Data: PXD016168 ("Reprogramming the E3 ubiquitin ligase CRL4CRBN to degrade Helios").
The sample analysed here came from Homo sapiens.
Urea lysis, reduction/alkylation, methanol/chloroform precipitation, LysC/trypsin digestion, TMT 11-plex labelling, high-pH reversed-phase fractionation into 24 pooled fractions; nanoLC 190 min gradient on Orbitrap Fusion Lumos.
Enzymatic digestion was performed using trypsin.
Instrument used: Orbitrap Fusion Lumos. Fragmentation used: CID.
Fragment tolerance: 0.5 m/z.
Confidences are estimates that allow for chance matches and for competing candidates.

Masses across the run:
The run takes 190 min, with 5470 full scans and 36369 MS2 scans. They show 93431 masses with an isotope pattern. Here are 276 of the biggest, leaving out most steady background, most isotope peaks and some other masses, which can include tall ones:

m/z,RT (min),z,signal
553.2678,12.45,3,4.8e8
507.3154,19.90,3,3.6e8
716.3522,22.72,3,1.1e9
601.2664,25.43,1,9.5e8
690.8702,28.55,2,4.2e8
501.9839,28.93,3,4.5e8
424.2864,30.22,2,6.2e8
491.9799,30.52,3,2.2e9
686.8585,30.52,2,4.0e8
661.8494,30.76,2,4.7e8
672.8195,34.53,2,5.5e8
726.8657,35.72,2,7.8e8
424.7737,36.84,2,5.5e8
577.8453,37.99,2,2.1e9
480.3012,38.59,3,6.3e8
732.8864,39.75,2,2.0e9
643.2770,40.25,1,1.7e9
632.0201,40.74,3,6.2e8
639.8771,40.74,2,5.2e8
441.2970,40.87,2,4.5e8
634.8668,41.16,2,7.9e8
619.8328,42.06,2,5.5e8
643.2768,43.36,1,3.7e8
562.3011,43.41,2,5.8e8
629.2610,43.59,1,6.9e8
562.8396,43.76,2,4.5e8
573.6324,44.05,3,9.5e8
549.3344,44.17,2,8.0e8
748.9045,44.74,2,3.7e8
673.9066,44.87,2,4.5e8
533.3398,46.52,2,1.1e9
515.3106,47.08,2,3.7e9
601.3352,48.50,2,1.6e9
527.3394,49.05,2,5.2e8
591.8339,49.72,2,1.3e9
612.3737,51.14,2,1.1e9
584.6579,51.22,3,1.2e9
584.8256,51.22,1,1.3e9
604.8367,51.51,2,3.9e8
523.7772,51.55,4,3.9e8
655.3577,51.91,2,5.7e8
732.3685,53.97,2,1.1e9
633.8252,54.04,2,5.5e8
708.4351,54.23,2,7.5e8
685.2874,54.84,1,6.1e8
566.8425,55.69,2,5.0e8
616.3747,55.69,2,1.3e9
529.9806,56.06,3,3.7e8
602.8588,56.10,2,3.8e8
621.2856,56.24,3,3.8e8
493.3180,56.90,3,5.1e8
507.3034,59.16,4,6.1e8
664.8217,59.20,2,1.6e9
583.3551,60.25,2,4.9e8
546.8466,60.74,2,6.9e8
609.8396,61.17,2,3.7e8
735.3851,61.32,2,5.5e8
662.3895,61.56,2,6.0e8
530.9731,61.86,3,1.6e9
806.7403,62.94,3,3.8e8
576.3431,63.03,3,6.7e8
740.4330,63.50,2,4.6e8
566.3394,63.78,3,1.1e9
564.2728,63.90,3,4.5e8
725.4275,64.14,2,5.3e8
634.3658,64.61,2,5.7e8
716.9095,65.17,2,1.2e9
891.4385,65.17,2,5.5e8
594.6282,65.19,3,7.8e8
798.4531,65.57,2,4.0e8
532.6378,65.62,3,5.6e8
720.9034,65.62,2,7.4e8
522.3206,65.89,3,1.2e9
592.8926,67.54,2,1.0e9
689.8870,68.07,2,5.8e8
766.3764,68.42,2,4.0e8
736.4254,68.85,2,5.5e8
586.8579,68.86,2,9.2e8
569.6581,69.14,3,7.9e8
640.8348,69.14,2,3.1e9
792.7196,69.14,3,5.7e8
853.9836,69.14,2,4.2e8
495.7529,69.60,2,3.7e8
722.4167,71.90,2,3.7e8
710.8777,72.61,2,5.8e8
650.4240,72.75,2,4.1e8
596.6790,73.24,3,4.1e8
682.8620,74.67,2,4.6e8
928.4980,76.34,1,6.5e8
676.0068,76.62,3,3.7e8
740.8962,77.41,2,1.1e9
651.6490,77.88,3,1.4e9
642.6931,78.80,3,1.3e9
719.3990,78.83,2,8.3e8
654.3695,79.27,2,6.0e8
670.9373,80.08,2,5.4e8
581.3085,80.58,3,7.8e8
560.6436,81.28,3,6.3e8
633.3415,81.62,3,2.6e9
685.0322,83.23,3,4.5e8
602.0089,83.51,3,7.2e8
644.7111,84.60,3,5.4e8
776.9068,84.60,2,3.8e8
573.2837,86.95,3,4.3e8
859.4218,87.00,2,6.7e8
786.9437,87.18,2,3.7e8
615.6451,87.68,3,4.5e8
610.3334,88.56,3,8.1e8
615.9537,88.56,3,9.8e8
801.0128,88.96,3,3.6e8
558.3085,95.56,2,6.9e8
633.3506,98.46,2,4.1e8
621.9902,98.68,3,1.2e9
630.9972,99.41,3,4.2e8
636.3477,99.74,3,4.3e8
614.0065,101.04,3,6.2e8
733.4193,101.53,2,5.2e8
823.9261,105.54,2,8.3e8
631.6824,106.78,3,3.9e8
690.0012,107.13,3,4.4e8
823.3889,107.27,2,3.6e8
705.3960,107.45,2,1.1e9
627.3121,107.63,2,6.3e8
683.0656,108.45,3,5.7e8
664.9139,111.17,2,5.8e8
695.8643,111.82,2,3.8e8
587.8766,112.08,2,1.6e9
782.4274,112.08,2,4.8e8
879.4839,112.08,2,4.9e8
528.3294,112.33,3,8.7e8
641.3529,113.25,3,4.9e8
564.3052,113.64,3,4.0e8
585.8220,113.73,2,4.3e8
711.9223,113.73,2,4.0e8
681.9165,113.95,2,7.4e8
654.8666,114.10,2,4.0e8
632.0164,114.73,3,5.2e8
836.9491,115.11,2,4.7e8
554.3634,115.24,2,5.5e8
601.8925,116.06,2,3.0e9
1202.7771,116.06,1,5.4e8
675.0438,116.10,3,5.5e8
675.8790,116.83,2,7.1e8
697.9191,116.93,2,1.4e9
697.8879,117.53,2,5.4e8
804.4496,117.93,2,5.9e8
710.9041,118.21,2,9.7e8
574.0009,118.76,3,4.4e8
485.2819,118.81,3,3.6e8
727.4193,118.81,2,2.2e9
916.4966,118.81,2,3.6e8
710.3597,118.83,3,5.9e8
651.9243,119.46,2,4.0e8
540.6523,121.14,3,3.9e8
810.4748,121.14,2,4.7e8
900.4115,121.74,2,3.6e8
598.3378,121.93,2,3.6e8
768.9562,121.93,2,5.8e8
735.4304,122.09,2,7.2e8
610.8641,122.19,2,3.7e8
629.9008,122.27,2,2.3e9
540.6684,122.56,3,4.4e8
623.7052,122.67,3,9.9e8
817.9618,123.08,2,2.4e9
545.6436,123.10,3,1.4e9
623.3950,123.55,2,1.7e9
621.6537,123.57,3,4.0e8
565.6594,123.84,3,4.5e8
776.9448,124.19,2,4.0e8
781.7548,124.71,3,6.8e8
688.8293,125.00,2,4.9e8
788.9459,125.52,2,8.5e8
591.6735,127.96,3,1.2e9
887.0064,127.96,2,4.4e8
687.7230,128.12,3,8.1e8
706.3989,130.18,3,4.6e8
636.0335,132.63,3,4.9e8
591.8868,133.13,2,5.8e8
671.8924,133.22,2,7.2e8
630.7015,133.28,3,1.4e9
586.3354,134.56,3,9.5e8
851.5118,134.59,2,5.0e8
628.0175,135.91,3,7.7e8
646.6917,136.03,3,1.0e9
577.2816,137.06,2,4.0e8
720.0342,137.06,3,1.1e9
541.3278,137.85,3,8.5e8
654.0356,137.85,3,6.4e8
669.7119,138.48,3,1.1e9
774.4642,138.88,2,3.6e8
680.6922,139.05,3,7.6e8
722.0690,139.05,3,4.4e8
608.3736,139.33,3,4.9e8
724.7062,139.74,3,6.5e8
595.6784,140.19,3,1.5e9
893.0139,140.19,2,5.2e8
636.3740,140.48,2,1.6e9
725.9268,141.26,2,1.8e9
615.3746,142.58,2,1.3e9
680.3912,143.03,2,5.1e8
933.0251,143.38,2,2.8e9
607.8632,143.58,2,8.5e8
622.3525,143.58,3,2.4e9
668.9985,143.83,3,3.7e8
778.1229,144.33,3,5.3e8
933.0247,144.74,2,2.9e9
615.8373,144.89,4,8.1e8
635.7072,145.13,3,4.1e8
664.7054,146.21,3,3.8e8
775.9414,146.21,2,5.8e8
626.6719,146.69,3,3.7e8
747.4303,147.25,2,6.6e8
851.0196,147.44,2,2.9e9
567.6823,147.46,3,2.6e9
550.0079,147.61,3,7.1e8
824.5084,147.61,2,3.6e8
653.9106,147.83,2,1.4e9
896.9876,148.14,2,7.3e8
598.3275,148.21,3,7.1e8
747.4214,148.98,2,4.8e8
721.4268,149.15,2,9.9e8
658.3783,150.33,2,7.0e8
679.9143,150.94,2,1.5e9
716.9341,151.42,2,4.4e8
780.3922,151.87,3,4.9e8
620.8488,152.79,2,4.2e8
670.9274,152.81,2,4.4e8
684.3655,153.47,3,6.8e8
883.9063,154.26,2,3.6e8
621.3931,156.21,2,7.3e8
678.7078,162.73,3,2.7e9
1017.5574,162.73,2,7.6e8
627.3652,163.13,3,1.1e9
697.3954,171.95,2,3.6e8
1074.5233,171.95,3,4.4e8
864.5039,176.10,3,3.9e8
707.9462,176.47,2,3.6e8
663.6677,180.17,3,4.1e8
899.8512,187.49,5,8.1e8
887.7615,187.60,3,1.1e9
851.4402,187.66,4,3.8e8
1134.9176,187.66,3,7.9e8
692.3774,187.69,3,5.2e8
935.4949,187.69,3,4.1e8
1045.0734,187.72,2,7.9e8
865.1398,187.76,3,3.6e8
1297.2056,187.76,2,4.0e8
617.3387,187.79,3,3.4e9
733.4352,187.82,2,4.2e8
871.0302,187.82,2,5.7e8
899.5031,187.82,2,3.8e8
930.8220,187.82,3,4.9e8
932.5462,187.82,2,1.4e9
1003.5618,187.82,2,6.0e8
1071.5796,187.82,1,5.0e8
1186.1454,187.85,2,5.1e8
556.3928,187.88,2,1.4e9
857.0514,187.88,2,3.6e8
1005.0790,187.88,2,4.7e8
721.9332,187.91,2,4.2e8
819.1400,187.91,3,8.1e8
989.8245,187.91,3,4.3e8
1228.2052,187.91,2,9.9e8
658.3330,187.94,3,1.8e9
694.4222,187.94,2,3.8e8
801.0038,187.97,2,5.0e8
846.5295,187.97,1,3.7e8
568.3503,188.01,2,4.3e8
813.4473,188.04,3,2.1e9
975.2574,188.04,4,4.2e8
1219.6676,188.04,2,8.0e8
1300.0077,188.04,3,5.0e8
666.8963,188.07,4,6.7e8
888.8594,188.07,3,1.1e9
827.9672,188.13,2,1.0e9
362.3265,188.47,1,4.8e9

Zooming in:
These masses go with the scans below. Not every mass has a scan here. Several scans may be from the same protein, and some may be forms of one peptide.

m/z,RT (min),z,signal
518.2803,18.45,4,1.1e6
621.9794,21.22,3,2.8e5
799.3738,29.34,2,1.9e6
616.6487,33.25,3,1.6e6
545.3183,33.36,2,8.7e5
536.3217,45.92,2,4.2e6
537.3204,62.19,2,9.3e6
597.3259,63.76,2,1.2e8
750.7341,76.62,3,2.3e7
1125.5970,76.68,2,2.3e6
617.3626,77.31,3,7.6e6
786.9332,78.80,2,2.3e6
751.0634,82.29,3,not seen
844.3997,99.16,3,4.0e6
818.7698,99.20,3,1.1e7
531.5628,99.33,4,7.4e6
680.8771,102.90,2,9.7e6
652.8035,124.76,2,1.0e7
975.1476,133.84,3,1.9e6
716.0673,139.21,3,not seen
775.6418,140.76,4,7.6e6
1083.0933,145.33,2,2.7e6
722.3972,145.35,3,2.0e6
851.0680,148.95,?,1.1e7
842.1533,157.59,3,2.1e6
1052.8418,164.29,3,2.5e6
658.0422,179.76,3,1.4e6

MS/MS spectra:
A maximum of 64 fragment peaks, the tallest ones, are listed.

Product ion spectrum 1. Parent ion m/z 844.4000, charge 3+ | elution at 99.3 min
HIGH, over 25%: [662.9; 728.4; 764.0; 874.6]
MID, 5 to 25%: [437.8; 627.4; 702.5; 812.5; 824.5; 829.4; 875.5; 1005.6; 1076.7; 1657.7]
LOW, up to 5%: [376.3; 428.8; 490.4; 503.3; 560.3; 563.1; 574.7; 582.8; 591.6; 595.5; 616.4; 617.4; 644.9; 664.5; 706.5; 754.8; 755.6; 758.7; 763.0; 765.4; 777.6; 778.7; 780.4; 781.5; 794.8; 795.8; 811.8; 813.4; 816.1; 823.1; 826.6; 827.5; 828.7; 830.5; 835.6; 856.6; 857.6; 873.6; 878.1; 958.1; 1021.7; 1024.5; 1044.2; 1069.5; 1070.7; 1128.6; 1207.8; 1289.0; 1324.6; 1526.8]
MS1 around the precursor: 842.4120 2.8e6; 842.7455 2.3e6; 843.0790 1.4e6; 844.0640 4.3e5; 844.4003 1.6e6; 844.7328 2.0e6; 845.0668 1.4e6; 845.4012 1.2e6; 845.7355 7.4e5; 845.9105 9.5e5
Match: [+229.1629]-M[+15.9949]MQEQMTGAAMAMPADTNK[+229.1629]
Est. probability: 0.50
Other possibilities: [+229.1629]-MM[+15.9949]QEQMTGAAMAMPADTNK[+229.1629] 0.40; [+229.1629]-MMQEQM[+15.9949]TGAAMAMPADTNK[+229.1629] 0.05
Source protein: ER membrane protein complex subunit 3 (EMC3, Q9P0I2)
What each peak is, assuming the first: b12++ = 764.0; y6 = 874.6; b10++ = 662.9; b11++ = 728.4; b13++ = 829.4; y7 = 1005.6; y6++ = 437.8; b9++ = 627.4; y6 iso1 = 875.5; y8 = 1076.7; b13 = 1657.7; y7++ = 503.3; y3 = 591.6; y6-H2O = 856.6; b17++ = 1021.7; y4 = 706.5; b14++ = 878.1; b10 = 1324.6; b6 = 1024.5; y6-H2O iso1 = 857.6

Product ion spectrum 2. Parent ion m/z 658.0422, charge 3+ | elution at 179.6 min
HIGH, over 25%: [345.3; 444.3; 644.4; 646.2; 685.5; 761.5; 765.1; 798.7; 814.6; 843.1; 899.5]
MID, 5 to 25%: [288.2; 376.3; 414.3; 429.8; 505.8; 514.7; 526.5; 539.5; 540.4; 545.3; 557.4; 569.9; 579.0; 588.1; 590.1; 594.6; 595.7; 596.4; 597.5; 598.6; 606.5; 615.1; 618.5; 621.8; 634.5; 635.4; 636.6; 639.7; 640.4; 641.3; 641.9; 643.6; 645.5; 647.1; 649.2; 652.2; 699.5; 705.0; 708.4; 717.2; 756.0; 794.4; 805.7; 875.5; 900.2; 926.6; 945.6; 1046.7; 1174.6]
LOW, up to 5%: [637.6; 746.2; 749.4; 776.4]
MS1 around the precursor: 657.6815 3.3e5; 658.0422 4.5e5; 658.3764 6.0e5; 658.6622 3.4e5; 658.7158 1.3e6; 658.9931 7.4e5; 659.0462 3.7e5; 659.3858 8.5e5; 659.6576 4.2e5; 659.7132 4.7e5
Match: [+229.1629]-MALTDPSTQLQLVGIR
Est. probability: 0.99
Source protein: MMS19 nucleotide excision repair protein homolog (MMS19, Q96T76)
What each peak is: b13++ = 814.6; b12++ = 765.1; y3 = 345.3; b5 = 761.5; b10++ = 644.4; b14++ = 843.1; b15++ = 899.5; y7 = 798.7; y6 = 685.5; y4 = 444.3; y9++ = 514.7; y5 = 557.4; y11++ = 606.5; b9++ = 588.1; y5-NH3 = 540.4; b11++ = 708.4; y8 = 926.6; b9-H2O++ = 579.0; b7 = 945.6; b2-H2O = 414.3; y11-H2O++ = 597.5; y5-H2O = 539.5; b10-H2O++ = 635.4; b3 = 545.3; b13-H2O++ = 805.7; b12-H2O++ = 756.0; y2 = 288.2; b8 = 1046.7; b9 = 1174.6; b11-H2O++ = 699.5

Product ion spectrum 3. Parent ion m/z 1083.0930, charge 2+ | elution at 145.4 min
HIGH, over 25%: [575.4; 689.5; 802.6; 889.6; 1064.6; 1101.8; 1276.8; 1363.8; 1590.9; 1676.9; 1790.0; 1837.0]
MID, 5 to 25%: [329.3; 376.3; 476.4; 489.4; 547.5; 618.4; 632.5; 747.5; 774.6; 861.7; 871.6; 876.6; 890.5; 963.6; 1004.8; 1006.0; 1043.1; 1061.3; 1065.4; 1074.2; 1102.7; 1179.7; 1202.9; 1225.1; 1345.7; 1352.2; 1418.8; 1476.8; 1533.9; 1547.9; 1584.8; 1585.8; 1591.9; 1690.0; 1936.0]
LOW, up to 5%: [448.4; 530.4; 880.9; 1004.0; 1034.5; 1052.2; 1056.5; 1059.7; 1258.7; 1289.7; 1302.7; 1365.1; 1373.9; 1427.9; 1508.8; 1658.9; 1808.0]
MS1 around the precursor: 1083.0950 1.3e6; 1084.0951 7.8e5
Match: [+229.1629]-VFVGGLSPDTSEEQ[+0.9840]IK[+229.1629]
Est. probability: 0.99
Source protein: Heterogeneous nuclear ribonucleoprotein D-like (HNRNPDL, O14979)
What each peak is: y9 = 1276.8; y13 = 1590.9; b7 = 889.6; y10 = 1363.8; b6 = 802.6; b9 = 1101.8; y7 = 1064.6; y15 = 1837.0; b3 = 575.4; b5 = 689.5; b15 = 1790.0; b14 = 1676.9; b2 = 476.4; y12 = 1533.9; y14 = 1690.0; a6 = 774.6; b4 = 632.5; y1 = 376.3; y11 = 1476.8; y4 = 747.5; y2 = 489.4; b12 = 1418.8; b13 = 1547.9; y6 = 963.6; y3 = 618.4; b1 = 329.3; a3 = 547.5; y8 = 1179.7; b7-H2O = 871.6; p-H2O++ = 1074.2; y5 = 876.6; a7 = 861.7; b10 = 1202.9; b9 iso1 = 1102.7; y13 iso1 = 1591.9; y10-H2O = 1345.7; b7 iso1 = 890.5; a2 = 448.4; b14-H2O = 1658.9; y9-H2O = 1258.7; b11 = 1289.7

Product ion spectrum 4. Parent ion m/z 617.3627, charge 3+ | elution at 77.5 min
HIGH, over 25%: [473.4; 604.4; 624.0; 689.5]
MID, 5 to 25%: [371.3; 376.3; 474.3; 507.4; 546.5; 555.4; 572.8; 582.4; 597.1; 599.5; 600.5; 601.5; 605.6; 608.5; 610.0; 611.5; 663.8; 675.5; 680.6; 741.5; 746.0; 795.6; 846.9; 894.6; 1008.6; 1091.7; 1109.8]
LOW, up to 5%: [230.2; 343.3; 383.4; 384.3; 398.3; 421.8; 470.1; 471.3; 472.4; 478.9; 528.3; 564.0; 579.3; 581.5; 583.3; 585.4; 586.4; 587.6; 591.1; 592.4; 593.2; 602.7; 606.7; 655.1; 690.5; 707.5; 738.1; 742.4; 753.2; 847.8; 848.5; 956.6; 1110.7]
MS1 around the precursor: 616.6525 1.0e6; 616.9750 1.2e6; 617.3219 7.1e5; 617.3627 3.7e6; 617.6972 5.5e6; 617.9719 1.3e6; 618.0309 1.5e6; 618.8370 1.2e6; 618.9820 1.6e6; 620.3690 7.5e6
Match: [+229.1629]-LQAGPVVNTHMPK[+229.1629]
Est. probability: 0.99
Source protein: Splicing factor 3B subunit 4 (SF3B4, Q15427)
What each peak is: y2 = 473.4; b11++ = 689.5; b10++ = 624.0; y3 = 604.4; p-H2O+++ = 611.5; b9 = 1109.8; y1 = 376.3; b4 = 599.5; b9++ = 555.4; b7 = 894.6; b6 = 795.6; y4 = 741.5; b8 = 1008.6; b9-H2O = 1091.7; y2 iso1 = 474.3; b4-NH3 = 582.4; b12++ = 738.1; y6++ = 478.9; y10++ = 655.1; b6++ = 398.3; b2 = 471.3; y5++ = 421.8; b9 iso1 = 1110.7; y6 = 956.6; y3-H2O = 586.4; y7++ = 528.3; b4-H2O = 581.5; y4 iso1 = 742.4; b1 = 343.3; b4-NH3 iso1 = 583.3

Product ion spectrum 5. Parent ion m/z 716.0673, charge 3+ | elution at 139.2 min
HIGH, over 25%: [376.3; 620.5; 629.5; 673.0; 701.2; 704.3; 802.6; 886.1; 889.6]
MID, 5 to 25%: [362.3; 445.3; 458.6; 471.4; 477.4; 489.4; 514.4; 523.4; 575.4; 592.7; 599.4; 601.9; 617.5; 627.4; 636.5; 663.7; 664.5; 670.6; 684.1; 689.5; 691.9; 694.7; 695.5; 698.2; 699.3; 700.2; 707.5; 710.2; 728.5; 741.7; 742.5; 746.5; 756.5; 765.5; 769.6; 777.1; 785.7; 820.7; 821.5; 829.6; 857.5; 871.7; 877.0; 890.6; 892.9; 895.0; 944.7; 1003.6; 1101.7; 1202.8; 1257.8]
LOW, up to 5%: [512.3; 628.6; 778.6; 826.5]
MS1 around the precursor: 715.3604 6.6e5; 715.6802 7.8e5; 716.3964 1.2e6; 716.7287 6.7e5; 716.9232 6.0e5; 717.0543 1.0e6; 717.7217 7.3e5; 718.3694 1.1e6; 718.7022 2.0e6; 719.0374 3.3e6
Match: [+229.1629]-VFVGGLSPDTS[-18.0106]EEQIK[+229.1629]
Est. probability: 0.50
Other possibilities: [+229.1629]-VFVGGLSPDTSE[-18.0106]EQIK[+229.1629] 0.25; [+229.1629]-VFVGGLSPDT[-18.0106]SEEQIK[+229.1629] 0.05
Source protein: Heterogeneous nuclear ribonucleoprotein D-like (HNRNPDL, O14979)
What each peak is, assuming the first: y9++ = 629.5; b7 = 889.6; b15++ = 886.1; b6 = 802.6; y1 = 376.3; y10++ = 673.0; y9-H2O++ = 620.5; b12++ = 701.2; y2 = 489.4; b10++ = 601.9; b14++ = 829.6; b12-H2O++ = 691.9; y3 = 617.5; b5 = 689.5; b7 iso1 = 890.6; b15-H2O++ = 877.0; b11++ = 636.5; y9 = 1257.8; p-H2O+++ = 710.2; y3-H2O = 599.4; b7++ = 445.3; y4-H2O = 728.5; b3 = 575.4; y6 = 944.7; y4 = 746.5; y7++ = 523.4; b13++ = 765.5; y5-H2O = 857.5; b11-H2O++ = 627.4; b10 = 1202.8; b13-H2O++ = 756.5; b9 = 1101.7; b7-H2O = 871.7

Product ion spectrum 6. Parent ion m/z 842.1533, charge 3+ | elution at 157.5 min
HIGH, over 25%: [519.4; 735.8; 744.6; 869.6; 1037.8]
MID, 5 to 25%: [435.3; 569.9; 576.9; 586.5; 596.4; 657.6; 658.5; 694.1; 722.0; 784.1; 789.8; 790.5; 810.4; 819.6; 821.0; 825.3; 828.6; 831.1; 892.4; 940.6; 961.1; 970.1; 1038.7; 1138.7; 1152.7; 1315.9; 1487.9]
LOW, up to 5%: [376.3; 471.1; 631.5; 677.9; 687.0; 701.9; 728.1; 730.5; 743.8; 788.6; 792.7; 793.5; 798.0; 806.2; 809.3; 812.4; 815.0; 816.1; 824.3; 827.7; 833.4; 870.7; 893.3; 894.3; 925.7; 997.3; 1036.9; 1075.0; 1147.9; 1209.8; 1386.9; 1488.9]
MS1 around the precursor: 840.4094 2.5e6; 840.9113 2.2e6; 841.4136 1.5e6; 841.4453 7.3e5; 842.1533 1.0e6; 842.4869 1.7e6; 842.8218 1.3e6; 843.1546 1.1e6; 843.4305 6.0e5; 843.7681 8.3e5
Match: DLK[+229.1629]PENLLYATPAPDAPLK[+229.1629]
Est. probability: 0.99
Source protein: Calcium/calmodulin-dependent protein kinase type IV (CAMK4, Q16566)
What each peak is: b11++ = 744.6; y8 = 1037.8; y6 = 869.6; b11-H2O++ = 735.8; y8++ = 519.4; b10++ = 694.1; b11 = 1487.9; y3 or b3 = 586.5; b13++ = 828.6; b13-H2O++ = 819.6; b12-H2O++ = 784.1; y6++ = 435.3; y16++ or b16++ = 970.1; b9++ = 658.5; y9 = 1138.7; y9++ = 569.9; y8 iso1 = 1038.7; y7 = 940.6; y4 = 657.6; b9 = 1315.9; b8 = 1152.7; y11++ = 687.0; b10 = 1386.9; y1 = 376.3; y10 = 1209.8; y6 iso1 = 870.7; b11 iso1 = 1488.9

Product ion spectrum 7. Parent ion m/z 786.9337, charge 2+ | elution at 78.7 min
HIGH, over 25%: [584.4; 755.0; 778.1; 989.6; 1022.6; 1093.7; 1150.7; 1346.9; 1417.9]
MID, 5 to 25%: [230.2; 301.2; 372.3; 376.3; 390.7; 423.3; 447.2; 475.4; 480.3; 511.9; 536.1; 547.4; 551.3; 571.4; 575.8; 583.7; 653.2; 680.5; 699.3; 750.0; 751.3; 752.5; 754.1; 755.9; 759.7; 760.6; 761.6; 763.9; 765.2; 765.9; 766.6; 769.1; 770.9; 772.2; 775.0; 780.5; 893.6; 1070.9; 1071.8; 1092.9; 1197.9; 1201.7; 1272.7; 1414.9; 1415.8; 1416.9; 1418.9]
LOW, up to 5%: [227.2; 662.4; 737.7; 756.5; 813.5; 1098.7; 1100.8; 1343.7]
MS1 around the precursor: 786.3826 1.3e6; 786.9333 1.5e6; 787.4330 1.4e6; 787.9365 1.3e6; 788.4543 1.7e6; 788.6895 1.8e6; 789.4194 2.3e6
Match: [+229.1629]-AAPDPVLEAGPVAH
Est. probability: 0.99
Source protein: Actin-related protein 5 (ACTR5, Q9H9F9)
What each peak is: b4 = 584.4; y10 = 989.6; b13 = 1417.9; b9 = 1093.7; b10 = 1150.7; b8 = 1022.6; p-H2O++ = 778.1; b12 = 1346.9; y12 = 1201.7; b7 = 893.6; y6 = 551.3; b2 = 372.3; y5 = 480.3; y4 = 423.3; y7 = 680.5; b1 = 301.2; b13 iso1 = 1418.9; a6 = 752.5; y13 = 1272.7; b6 = 780.5; y7-H2O = 662.4; y2 = 227.2

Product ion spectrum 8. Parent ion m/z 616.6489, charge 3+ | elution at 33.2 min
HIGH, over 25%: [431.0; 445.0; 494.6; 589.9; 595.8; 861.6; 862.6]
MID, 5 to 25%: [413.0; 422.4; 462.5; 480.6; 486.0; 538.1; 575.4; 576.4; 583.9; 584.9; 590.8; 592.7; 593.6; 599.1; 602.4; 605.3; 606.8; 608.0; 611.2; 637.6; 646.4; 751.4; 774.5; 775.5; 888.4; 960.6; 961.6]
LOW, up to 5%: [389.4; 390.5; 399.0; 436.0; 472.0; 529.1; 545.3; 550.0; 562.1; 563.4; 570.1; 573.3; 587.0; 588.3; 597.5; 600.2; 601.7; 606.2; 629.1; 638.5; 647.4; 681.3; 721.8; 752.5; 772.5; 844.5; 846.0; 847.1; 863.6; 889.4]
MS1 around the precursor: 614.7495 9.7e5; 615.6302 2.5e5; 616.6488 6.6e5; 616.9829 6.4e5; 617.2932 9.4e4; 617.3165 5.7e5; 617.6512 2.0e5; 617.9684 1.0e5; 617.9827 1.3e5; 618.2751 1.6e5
Match: [+229.1629]-M[+15.9949]MENHVSQASVTIR
Est. probability: 0.65
Other possibilities: [+229.1629]-MM[+15.9949]ENHVSQASVTIR 0.30
Source protein: von Willebrand factor A domain-containing protein 8 (VWA8, A3KMH1)
What each peak is, assuming the first: b5++ = 445.0; y8 = 861.6; b6++ = 494.6; y8++ = 431.0; b9++ = 637.6; b7++ = 538.1; y5 = 575.4; y6 = 646.4; y7 = 774.5; b4 = 751.4; y9 = 960.6; b5 = 888.4; b4 iso1 = 752.5; b5 iso1 = 889.4

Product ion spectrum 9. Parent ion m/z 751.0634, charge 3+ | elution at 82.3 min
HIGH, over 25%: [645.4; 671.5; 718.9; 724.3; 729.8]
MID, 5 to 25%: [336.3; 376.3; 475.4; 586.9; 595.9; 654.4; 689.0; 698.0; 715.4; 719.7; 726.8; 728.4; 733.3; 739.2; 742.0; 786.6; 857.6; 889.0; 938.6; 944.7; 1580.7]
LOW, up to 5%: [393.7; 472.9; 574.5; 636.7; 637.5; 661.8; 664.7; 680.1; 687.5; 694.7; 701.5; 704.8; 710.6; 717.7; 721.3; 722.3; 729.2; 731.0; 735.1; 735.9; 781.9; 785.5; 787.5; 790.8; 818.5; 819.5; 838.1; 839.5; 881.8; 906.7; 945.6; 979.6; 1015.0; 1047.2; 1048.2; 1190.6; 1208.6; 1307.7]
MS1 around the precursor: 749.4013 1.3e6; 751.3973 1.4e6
Match: [+229.1629]-TSN[+0.9840]GDLSDSTVSADPVVK[+229.1629]
Est. probability: 0.80
Source protein: WASH complex subunit 4 (WASHC4, Q2M389), if the peptide is right
What each peak is: b11-H2O++ = 645.4; b13-H2O++ = 724.3; y4 = 671.5; y5 = 786.6; y7 = 944.7; b13++ = 733.3; b12++ = 698.0; b17++ = 938.6; b11++ = 654.4; y1 = 376.3; b12-H2O++ = 689.0; b10-H2O++ = 595.9; y2 = 475.4; b14 = 1580.7; y4++ = 336.3; y6 = 857.6; b16++ = 889.0; y5 iso1 = 787.5; b6 = 818.5; y7++ = 472.9; b10-H2O = 1190.6; b11 = 1307.7; b10 = 1208.6; y7 iso1 = 945.6; b14-H2O++ = 781.9; y3 = 574.5

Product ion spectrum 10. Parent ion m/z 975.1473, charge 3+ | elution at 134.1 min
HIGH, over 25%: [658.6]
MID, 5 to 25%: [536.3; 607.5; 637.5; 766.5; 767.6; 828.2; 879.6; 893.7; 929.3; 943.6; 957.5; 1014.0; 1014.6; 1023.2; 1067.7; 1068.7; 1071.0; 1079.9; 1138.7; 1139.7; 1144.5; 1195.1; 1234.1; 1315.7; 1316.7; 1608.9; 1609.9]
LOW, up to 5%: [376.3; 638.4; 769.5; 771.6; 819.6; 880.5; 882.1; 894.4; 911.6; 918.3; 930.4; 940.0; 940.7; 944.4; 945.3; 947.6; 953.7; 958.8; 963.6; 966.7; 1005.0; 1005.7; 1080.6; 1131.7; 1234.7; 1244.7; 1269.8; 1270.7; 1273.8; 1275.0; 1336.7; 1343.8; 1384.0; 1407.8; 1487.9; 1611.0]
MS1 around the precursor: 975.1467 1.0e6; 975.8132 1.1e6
Match: [+229.1629]-RPGEAEEMADPELMASTLETC[+57.0215]K[+229.1629]
Est. probability: 0.99
Source protein: Nucleolar pre-ribosomal-associated protein 1 (URB1, O60287)
What each peak is: b10++ = 658.6; b15++ = 929.3; y12 iso1 = 1609.9; b19++ = 1144.5; y12 = 1608.9; y4 = 766.5; b14++ = 893.7; b10 = 1315.7; b13++ = 828.2; y7 = 1067.7; y3 = 637.5; y5 = 879.6; b10 iso1 = 1316.7; y8 = 1138.7; b20++ = 1195.1; b18++ = 1079.9; b17++ = 1023.2; y2 = 536.3; y4 iso1 = 767.6; y8 iso1 = 1139.7; y7 iso1 = 1068.7; b12++ = 771.6; y3 iso1 = 638.4; y1 = 376.3; y5 iso1 = 880.5

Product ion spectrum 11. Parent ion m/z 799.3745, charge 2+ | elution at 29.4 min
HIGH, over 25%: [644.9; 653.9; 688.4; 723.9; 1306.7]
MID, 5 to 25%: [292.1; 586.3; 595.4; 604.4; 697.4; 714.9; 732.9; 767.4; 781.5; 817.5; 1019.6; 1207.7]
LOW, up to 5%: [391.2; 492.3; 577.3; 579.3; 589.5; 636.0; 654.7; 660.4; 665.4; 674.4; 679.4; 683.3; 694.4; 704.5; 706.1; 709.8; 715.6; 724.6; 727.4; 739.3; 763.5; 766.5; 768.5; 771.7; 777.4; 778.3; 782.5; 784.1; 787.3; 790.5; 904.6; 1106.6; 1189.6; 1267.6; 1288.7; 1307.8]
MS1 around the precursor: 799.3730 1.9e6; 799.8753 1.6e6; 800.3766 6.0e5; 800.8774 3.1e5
Match: [+229.1629]-TSNGDLSDSTVSAD
Est. probability: 0.99
Source protein: WASH complex subunit 4 (WASHC4, Q2M389)
What each peak is: b11 = 1306.7; y8 = 781.5; y3 = 292.1; b6 = 817.5; b10 = 1207.7; b8 = 1019.6; b9 = 1106.6; b7 = 904.6; p-H2O++ = 790.5; b10-H2O = 1189.6; y7 = 694.4; y4 = 391.2; y6 = 579.3; y5 = 492.3; y8 iso1 = 782.5; b11 iso1 = 1307.8

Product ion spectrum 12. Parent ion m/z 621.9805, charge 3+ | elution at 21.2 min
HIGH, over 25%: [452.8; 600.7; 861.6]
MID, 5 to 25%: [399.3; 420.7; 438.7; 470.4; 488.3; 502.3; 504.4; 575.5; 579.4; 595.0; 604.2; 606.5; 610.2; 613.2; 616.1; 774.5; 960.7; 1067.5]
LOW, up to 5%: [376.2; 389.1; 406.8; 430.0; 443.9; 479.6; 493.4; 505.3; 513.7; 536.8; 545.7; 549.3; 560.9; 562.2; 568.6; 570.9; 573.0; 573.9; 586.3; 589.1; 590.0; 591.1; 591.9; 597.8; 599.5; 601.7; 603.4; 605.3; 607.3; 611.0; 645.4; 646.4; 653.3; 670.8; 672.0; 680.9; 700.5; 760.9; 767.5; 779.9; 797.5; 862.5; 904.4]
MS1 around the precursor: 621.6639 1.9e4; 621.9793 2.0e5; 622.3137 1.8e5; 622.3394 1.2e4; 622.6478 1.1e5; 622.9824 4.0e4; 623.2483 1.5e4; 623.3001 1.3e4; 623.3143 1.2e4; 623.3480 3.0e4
Match: [+229.1629]-M[+15.9949]M[+15.9949]ENHVSQASVTIR
Est. probability: 0.99
Source protein: von Willebrand factor A domain-containing protein 8 (VWA8, A3KMH1)
What each peak is: b8-H2O++ = 600.7; y8 = 861.6; b5++ = 452.8; b6++ = 502.3; y11++ = 606.5; p-H2O+++ = 616.1; b8++ = 610.2; y4 = 488.3; y5 = 575.5; y9 = 960.7; y7 = 774.5; y4-H2O = 470.4; y8 iso1 = 862.5; y6 = 646.4; b9++ = 645.4; b4 = 767.5; b3 = 653.3; b5 = 904.4

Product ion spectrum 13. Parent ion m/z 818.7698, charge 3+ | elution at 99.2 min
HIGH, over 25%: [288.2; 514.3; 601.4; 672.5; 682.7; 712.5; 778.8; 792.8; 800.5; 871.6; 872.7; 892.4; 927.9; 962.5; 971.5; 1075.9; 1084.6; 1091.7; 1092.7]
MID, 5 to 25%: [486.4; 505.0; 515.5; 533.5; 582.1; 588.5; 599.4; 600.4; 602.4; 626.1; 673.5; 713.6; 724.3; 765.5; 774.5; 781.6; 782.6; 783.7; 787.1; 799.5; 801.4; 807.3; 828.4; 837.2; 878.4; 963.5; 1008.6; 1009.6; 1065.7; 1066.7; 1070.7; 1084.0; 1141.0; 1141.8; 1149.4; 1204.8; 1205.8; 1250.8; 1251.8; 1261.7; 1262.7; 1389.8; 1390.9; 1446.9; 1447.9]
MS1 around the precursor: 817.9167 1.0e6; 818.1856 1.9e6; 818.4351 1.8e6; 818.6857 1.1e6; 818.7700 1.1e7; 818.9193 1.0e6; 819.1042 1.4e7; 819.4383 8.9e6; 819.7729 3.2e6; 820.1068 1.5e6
Match: [+229.1629]-QQLLSYELGQGHAQASPEIR
Est. probability: 0.99
Source protein: SWI/SNF-related matrix-associated actin-dependent regulator of chromatin subfamily A-like protein 1 (SMARCAL1, Q9NZC9)
What each peak is: b14++ = 892.4; y8 = 871.6; b12++ = 792.8; y7 = 800.5; b7 = 1091.7; b15++ = 927.9; y6 = 672.5; y13++ = 682.7; b7 iso1 = 1092.7; y4 = 514.3; b4 = 712.5; y5 = 601.4; y2 = 288.2; b11++ = 724.3; y10 = 1065.7; y7 iso1 = 801.4; b19++ = 1141.0; y15++ or b13++ = 828.4; b5 = 799.5; y9++ = 505.0; y6 iso1 = 673.5; y9 = 1008.6; y12++ = 626.1; b12-H2O++ = 783.7; b11 = 1446.9; b18++ = 1084.0; y12 = 1250.8; b8 = 1204.8; b3 = 599.4; y5 iso1 = 602.4; b9 = 1261.7; y9 iso1 = 1009.6; b10 = 1389.8; b5-NH3 or y7-H2O = 782.6; y12 iso1 = 1251.8; y4 iso1 = 515.5; b2 = 486.4; y10++ = 533.5; b5-H2O = 781.6; y11-H2O++ = 588.5; b4 iso1 = 713.6

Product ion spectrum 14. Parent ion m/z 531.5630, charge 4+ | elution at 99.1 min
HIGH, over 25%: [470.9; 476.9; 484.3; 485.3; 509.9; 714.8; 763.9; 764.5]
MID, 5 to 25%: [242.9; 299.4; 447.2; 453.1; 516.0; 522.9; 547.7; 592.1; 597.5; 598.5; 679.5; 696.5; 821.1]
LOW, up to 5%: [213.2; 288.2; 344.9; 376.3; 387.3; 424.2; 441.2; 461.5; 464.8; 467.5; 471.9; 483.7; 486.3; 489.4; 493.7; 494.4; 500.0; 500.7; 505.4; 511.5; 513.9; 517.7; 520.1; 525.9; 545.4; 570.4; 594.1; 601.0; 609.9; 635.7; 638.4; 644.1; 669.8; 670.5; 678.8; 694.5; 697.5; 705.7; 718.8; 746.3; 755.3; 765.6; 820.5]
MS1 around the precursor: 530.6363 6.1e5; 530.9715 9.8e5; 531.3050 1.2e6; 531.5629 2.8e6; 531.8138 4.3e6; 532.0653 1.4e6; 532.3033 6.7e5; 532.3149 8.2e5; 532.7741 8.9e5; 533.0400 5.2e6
Match: [+229.1629]-SHFTRPAGVSSAVIPVLR
Est. probability: 0.99
Source protein: Nucleolar pre-ribosomal-associated protein 1 (URB1, O60287)
What each peak is: y4 = 484.3; b12++ = 714.8; b13+++ = 509.9; b12+++ = 476.9; y4 iso1 = 485.3; b13++ = 763.9; y5 = 597.5; b14+++ = 547.7; y4++ = 242.9; y6 = 696.5; y5 iso1 = 598.5; b9++ = 592.1; y6 iso1 = 697.5; b14++ = 820.5; y3 = 387.3; b7++ = 513.9

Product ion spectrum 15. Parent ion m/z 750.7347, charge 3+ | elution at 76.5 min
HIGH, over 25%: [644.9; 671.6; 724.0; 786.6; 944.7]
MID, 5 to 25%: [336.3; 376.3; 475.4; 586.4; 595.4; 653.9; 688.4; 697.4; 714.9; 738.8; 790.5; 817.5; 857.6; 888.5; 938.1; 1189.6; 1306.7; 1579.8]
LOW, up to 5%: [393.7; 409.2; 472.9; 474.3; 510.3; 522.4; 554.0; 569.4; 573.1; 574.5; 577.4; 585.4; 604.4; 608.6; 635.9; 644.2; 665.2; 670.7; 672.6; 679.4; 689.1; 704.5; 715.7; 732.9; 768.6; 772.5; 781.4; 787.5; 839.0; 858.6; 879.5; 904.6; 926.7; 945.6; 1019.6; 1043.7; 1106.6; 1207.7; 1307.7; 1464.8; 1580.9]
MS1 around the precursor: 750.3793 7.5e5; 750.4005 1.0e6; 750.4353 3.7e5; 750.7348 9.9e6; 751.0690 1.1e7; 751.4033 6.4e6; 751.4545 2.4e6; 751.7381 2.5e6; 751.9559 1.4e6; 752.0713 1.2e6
Relative to scan 11, the neutral mass is about 652.45 Da heavier. Recurring here: that scan's b6, b7, b8, b9, b10 and b11. Shifted by that mass: scan 11's y3 to 944.7 (y7 here), y4 to 1043.7 (y8 here).
Match: [+229.1629]-TSNGDLSDSTVSADPVVK[+229.1629]
Est. probability: 0.99
Source protein: WASH complex subunit 4 (WASHC4, Q2M389)
What each peak is: b11-H2O++ = 644.9; y4 = 671.6; b13-H2O++ = 724.0; y5 = 786.6; y7 = 944.7; b12++ = 697.4; b11++ = 653.9; b17++ = 938.1; b10-H2O++ = 595.4; b12-H2O++ = 688.4; y4++ = 336.3; y6 = 857.6; y2 = 475.4; y1 = 376.3; b14 = 1579.8; b16++ = 888.5; b11 = 1306.7; b14++ = 790.5; b6 = 817.5; b10-H2O = 1189.6; y3 = 574.5; b15++ = 839.0; b13++ = 732.9; b10 = 1207.7; b14-H2O++ = 781.4; b10++ = 604.4; y7++ = 472.9; b8 = 1019.6; y8++ = 522.4; y4 iso1 = 672.6; b7 = 904.6; y8 = 1043.7; y5 iso1 = 787.5; b16-H2O++ = 879.5; b13 = 1464.8; y7 iso1 = 945.6; b9 = 1106.6; y9++ = 573.1; b5 = 704.5; y7-H2O = 926.7; b14 iso1 = 1580.9; y6 iso1 = 858.6; b11 iso1 = 1307.7

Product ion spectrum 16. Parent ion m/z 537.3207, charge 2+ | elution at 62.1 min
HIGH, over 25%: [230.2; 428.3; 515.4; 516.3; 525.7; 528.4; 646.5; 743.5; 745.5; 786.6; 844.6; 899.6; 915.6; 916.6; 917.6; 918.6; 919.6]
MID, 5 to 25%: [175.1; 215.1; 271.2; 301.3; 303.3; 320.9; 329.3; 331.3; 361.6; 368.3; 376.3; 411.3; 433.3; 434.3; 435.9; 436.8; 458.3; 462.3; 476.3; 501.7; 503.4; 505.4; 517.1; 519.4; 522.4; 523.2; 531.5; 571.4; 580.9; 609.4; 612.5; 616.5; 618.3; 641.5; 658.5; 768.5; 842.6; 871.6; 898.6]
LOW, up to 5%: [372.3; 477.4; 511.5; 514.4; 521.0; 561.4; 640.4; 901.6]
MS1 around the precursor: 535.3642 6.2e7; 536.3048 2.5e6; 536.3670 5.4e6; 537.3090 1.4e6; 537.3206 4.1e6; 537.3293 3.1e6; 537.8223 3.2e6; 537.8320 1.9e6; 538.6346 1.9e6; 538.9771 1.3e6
Match: [+229.1629]-TMALPVGR
Est. probability: 0.99
Source protein: Anaphase-promoting complex subunit 1 (ANAPC1, Q9H1A4)
What each peak is: b4 = 646.5; p-H2O++ = 528.4; b7 = 899.6; y7 = 743.5; b3-H2O = 515.4; y4 = 428.3; b6 = 842.6; b2 = 462.3; y6 = 612.5; y1 = 175.1; a3 = 505.4; y3 or b1 = 331.3; y4-NH3 = 411.3; y5++ = 271.2; a7 = 871.6; a1 = 303.3; y2-NH3 = 215.1; y7++ = 372.3

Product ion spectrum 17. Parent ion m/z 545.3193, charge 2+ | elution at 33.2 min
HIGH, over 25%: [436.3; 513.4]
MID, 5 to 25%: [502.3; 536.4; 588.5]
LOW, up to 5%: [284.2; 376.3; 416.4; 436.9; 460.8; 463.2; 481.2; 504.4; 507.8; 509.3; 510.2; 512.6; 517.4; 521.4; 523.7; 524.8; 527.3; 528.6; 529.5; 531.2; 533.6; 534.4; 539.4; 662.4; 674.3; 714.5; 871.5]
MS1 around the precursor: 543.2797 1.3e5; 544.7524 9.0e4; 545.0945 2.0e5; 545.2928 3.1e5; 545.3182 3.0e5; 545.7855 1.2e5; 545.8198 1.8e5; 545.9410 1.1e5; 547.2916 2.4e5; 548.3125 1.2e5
Match: [+229.1629]-TM[+15.9949]ALPVGR
Est. probability: 0.60
Source protein: Anaphase-promoting complex subunit 1 (ANAPC1, Q9H1A4), if the peptide is right
What each peak is: p-H2O++ = 536.4

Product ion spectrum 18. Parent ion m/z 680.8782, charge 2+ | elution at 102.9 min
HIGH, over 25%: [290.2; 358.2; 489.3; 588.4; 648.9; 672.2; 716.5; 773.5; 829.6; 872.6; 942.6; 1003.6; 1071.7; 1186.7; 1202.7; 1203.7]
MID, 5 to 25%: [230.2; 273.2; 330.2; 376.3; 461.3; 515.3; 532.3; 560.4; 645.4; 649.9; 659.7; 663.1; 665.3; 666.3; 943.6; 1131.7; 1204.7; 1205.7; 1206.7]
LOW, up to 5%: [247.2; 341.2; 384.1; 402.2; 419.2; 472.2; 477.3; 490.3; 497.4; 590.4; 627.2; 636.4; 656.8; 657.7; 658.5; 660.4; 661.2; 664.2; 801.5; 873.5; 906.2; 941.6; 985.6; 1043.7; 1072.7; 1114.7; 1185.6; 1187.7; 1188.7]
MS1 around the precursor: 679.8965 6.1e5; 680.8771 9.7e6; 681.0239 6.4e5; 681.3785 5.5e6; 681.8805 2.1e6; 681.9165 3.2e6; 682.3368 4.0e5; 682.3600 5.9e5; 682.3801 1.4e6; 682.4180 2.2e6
Match: [+229.1629]-QMVGALLEDR
Est. probability: 0.99
Source protein: ER membrane protein complex subunit 9 (EMC9, Q9Y3B6)
What each peak is: b9 = 1186.7; b8 = 1071.7; y9 = 1003.6; b6 = 829.6; y6 = 716.5; y7 = 773.5; b7 = 942.6; y2 = 290.2; b3 = 588.4; b1 = 358.2; p-H2O++ = 672.2; y8 = 872.6; b2 = 489.3; b4 or y5 = 645.4; a1 = 330.2; a3 = 560.4; y4 = 532.3; b7 iso1 = 943.6; a2 = 461.3; y4-NH3 = 515.3; y2-NH3 = 273.2; a8 = 1043.7; b9 iso1 = 1187.7; b8 iso1 = 1072.7; y3 = 419.2; a6 = 801.5; y3-NH3 = 402.2; y9-H2O = 985.6; b2 iso1 = 490.3; y8 iso1 = 873.5

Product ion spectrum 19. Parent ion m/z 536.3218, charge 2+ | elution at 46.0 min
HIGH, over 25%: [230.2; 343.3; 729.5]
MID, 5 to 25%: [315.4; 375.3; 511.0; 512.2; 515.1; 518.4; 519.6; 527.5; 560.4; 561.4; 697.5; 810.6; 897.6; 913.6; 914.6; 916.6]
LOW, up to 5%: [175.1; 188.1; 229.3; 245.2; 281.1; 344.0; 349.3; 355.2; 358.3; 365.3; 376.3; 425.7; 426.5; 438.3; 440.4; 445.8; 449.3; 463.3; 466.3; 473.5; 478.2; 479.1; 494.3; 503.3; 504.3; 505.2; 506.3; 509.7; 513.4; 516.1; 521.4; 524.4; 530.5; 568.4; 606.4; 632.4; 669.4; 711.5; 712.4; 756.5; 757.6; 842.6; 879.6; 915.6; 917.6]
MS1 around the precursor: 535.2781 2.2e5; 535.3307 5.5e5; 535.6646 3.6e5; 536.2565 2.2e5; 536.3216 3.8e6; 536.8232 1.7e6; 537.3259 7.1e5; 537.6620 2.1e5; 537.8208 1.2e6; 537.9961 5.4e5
Match: [+229.1629]-IPQELSR
Est. probability: 0.99
Source protein: Kinesin-like protein KIF18B (KIF18B, Q86Y91)
What each peak is: y6 = 729.5; b1 = 343.3; p-H2O++ = 527.5; b4 = 697.5; a1 = 315.4; y3 = 375.3; b5 = 810.6; b6 = 897.6; y4 = 504.3; b3 = 568.4; y1 = 175.1; y3 iso1 = 376.3; y2-NH3 = 245.2; y4 iso1 = 505.2

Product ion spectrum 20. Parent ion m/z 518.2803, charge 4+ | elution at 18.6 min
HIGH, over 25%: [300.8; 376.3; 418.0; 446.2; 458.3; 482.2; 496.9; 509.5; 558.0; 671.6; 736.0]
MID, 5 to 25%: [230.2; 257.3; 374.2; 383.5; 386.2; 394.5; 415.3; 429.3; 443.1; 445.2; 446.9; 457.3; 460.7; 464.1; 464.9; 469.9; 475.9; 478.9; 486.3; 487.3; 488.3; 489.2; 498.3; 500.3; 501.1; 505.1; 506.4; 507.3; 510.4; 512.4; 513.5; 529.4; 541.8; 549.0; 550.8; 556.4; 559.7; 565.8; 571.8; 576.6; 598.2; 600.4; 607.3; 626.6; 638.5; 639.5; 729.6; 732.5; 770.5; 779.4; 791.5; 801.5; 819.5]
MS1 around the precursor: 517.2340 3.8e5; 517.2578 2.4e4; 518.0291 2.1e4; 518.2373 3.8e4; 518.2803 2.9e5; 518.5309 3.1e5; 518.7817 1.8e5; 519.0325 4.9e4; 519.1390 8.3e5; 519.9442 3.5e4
Match: [+229.1629]-LGSASSSHGSIQESHK[+229.1629]
Est. probability: 0.99
Source protein: Calcium/calmodulin-dependent protein kinase type IV (CAMK4, Q16566)
What each peak is: y8++ or y14+++ = 558.0; b13++ = 736.0; y1 = 376.3; y9+++ = 418.0; b12++ = 671.6; y9++ = 626.6; b7 = 819.5; b9++ = 507.3; b8++ = 478.9; y2 = 513.5; b14++ = 779.4; b11++ = 607.3; b10++ = 550.8; b6 = 732.5; y3 = 600.4; b7-H2O = 801.5; y4 = 729.6; b10-H2O++ = 541.8; b9-H2O++ = 498.3; a7 = 791.5

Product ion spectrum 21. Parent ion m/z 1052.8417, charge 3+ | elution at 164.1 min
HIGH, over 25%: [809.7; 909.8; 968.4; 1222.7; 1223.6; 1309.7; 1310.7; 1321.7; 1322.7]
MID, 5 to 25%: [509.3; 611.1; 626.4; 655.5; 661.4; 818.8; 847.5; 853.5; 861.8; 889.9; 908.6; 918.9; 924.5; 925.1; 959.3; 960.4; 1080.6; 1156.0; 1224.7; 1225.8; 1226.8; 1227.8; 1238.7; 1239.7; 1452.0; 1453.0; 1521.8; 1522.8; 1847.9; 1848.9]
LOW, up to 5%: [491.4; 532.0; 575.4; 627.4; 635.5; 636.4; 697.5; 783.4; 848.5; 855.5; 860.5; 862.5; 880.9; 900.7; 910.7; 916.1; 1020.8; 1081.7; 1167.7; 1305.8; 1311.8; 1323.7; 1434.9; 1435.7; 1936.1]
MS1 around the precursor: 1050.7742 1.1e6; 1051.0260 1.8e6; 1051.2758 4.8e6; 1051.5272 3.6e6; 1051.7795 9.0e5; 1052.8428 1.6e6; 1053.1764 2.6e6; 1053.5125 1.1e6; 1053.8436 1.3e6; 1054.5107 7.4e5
Match: [+229.1629]-ASSC[+57.0215]SSVTASAAPGTASLVPDYWIDGSNR
Est. probability: 0.90
Source protein: Calcium/calmodulin-dependent protein kinase type IV (CAMK4, Q16566)
What each peak is: y10 = 1222.7; b19++ = 968.4; y10 iso1 = 1223.6; b12 = 1309.7; b18-H2O++ = 909.8; b12 iso1 = 1310.7; y11 = 1321.7; b16-H2O++ = 809.7; y11 iso1 = 1322.7; b12++ = 655.5; b16++ = 818.8; b11 = 1238.7; b18++ = 918.9; y17++ = 924.5; b7 = 908.6; y17 iso1 = 1848.9; b9 = 1080.6; y7 = 847.5; y17 = 1847.9; y13 = 1521.8; y6 = 661.4; y13 iso1 = 1522.8; b9 iso1 = 1081.7; y7 iso1 = 848.5; b10 = 1167.7; b4 = 635.5

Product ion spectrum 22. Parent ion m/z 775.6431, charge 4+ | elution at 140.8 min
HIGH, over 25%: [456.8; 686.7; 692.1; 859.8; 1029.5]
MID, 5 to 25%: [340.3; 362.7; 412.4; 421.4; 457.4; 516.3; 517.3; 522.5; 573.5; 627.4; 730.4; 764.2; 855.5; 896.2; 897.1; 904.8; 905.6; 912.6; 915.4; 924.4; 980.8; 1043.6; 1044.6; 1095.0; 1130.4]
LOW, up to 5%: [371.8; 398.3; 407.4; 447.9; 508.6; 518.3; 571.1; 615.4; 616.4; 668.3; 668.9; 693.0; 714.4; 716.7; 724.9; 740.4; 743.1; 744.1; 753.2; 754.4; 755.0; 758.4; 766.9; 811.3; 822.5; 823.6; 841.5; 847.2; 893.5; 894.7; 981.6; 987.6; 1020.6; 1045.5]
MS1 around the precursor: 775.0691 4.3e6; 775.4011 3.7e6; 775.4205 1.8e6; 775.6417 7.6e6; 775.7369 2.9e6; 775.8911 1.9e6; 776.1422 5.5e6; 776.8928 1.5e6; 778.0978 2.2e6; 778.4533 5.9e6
Match: [+229.1629]-HC[+57.0215]QSVAMPIEPGDIGYVDTTHWK[+229.1629]
Est. probability: 0.99
Source protein: Bombesin receptor-activated protein C6orf89 (C6orf89, Q6UWU4)
What each peak is: y16+++ = 686.7; y13++ = 859.8; b6++ = 456.8; b10++ = 692.1; b7 = 1043.6; b7++ = 522.5; y14++ = 924.4; b7 iso1 = 1044.6; y17+++ = 730.4; y18++ = 1130.4; b5++ = 421.4; y13+++ = 573.5; b9++ or a3 = 627.4; b6 = 912.6; b5 = 841.5

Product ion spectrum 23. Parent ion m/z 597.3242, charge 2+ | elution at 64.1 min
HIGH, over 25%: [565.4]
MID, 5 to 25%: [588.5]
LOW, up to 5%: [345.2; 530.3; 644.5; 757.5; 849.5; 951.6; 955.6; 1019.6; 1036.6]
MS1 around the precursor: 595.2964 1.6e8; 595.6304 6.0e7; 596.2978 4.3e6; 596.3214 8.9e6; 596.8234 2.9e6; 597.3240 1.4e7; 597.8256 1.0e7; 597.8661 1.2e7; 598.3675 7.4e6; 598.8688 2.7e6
Match: [+229.1629]-DLSVLM[+15.9949]DR
Est. probability: 0.90
Source protein: Nucleolar pre-ribosomal-associated protein 1 (URB1, O60287)
What each peak is: p-H2O++ = 588.5; b7 = 1019.6; b4 = 644.5; b5 = 757.5; b1 = 345.2; y7 = 849.5

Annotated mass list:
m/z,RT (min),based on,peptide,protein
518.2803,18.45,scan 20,[+229.1629]-LGSASSSHGSIQESHK[+229.1629],CAMK4
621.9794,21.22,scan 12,[+229.1629]-M[+15.9949]M[+15.9949]ENHVSQASVTIR,VWA8
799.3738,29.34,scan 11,[+229.1629]-TSNGDLSDSTVSAD,WASHC4
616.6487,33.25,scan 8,[+229.1629]-M[+15.9949]MENHVSQASVTIR (site uncertain),VWA8
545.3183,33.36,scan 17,[+229.1629]-TM[+15.9949]ALPVGR (uncertain),"ANAPC1, if the peptide is right"
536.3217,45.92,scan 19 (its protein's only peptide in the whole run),[+229.1629]-IPQELSR,KIF18B (rests on one peptide)
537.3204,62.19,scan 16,[+229.1629]-TMALPVGR,ANAPC1
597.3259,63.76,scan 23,[+229.1629]-DLSVLM[+15.9949]DR,URB1
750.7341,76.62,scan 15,[+229.1629]-TSNGDLSDSTVSADPVVK[+229.1629],WASHC4
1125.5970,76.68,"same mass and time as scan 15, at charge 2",[+229.1629]-TSNGDLSDSTVSADPVVK[+229.1629],WASHC4
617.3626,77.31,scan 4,[+229.1629]-LQAGPVVNTHMPK[+229.1629],SF3B4
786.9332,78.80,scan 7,[+229.1629]-AAPDPVLEAGPVAH,ACTR5
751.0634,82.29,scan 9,[+229.1629]-TSN[+0.9840]GDLSDSTVSADPVVK[+229.1629] (uncertain),"WASHC4, if the peptide is right"
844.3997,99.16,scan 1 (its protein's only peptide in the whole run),[+229.1629]-M[+15.9949]MQEQMTGAAMAMPADTNK[+229.1629] (site uncertain),EMC3 (rests on one peptide)
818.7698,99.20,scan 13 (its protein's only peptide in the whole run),[+229.1629]-QQLLSYELGQGHAQASPEIR,SMARCAL1 (rests on one peptide)
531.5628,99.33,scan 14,[+229.1629]-SHFTRPAGVSSAVIPVLR,URB1
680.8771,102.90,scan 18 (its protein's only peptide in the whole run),[+229.1629]-QMVGALLEDR,EMC9 (rests on one peptide)
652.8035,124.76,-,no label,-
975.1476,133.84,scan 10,[+229.1629]-RPGEAEEMADPELMASTLETC[+57.0215]K[+229.1629],URB1
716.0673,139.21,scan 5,[+229.1629]-VFVGGLSPDTS[-18.0106]EEQIK[+229.1629] (site uncertain),HNRNPDL
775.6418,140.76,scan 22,[+229.1629]-HC[+57.0215]QSVAMPIEPGDIGYVDTTHWK[+229.1629],C6orf89
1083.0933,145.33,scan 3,[+229.1629]-VFVGGLSPDTSEEQ[+0.9840]IK[+229.1629],HNRNPDL
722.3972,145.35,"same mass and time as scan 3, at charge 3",[+229.1629]-VFVGGLSPDTSEEQ[+0.9840]IK[+229.1629],HNRNPDL
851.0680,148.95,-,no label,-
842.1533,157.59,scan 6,DLK[+229.1629]PENLLYATPAPDAPLK[+229.1629],CAMK4
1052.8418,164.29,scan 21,[+229.1629]-ASSC[+57.0215]SSVTASAAPGTASLVPDYWIDGSNR,CAMK4
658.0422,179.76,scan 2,[+229.1629]-MALTDPSTQLQLVGIR,MMS19

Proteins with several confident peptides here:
- Scans 6, 20 and 21: 3 peptides of Calcium/calmodulin-dependent protein kinase type IV (CAMK4, Q16566). These scans cover residues 11-39, 164-182 and 339-354 of its 473 residues.
- Scans 10, 14 and 23: 3 peptides of Nucleolar pre-ribosomal-associated protein 1 (URB1, O60287). These scans cover residues 1282-1299, 1337-1344 and 2035-2056 of its 2271 residues.
- Scans 11 and 15: 2 peptides of WASH complex subunit 4 (WASHC4, Q2M389). These scans cover residues 1156-1173 of its 1173 residues. Scan 9 may belong here too.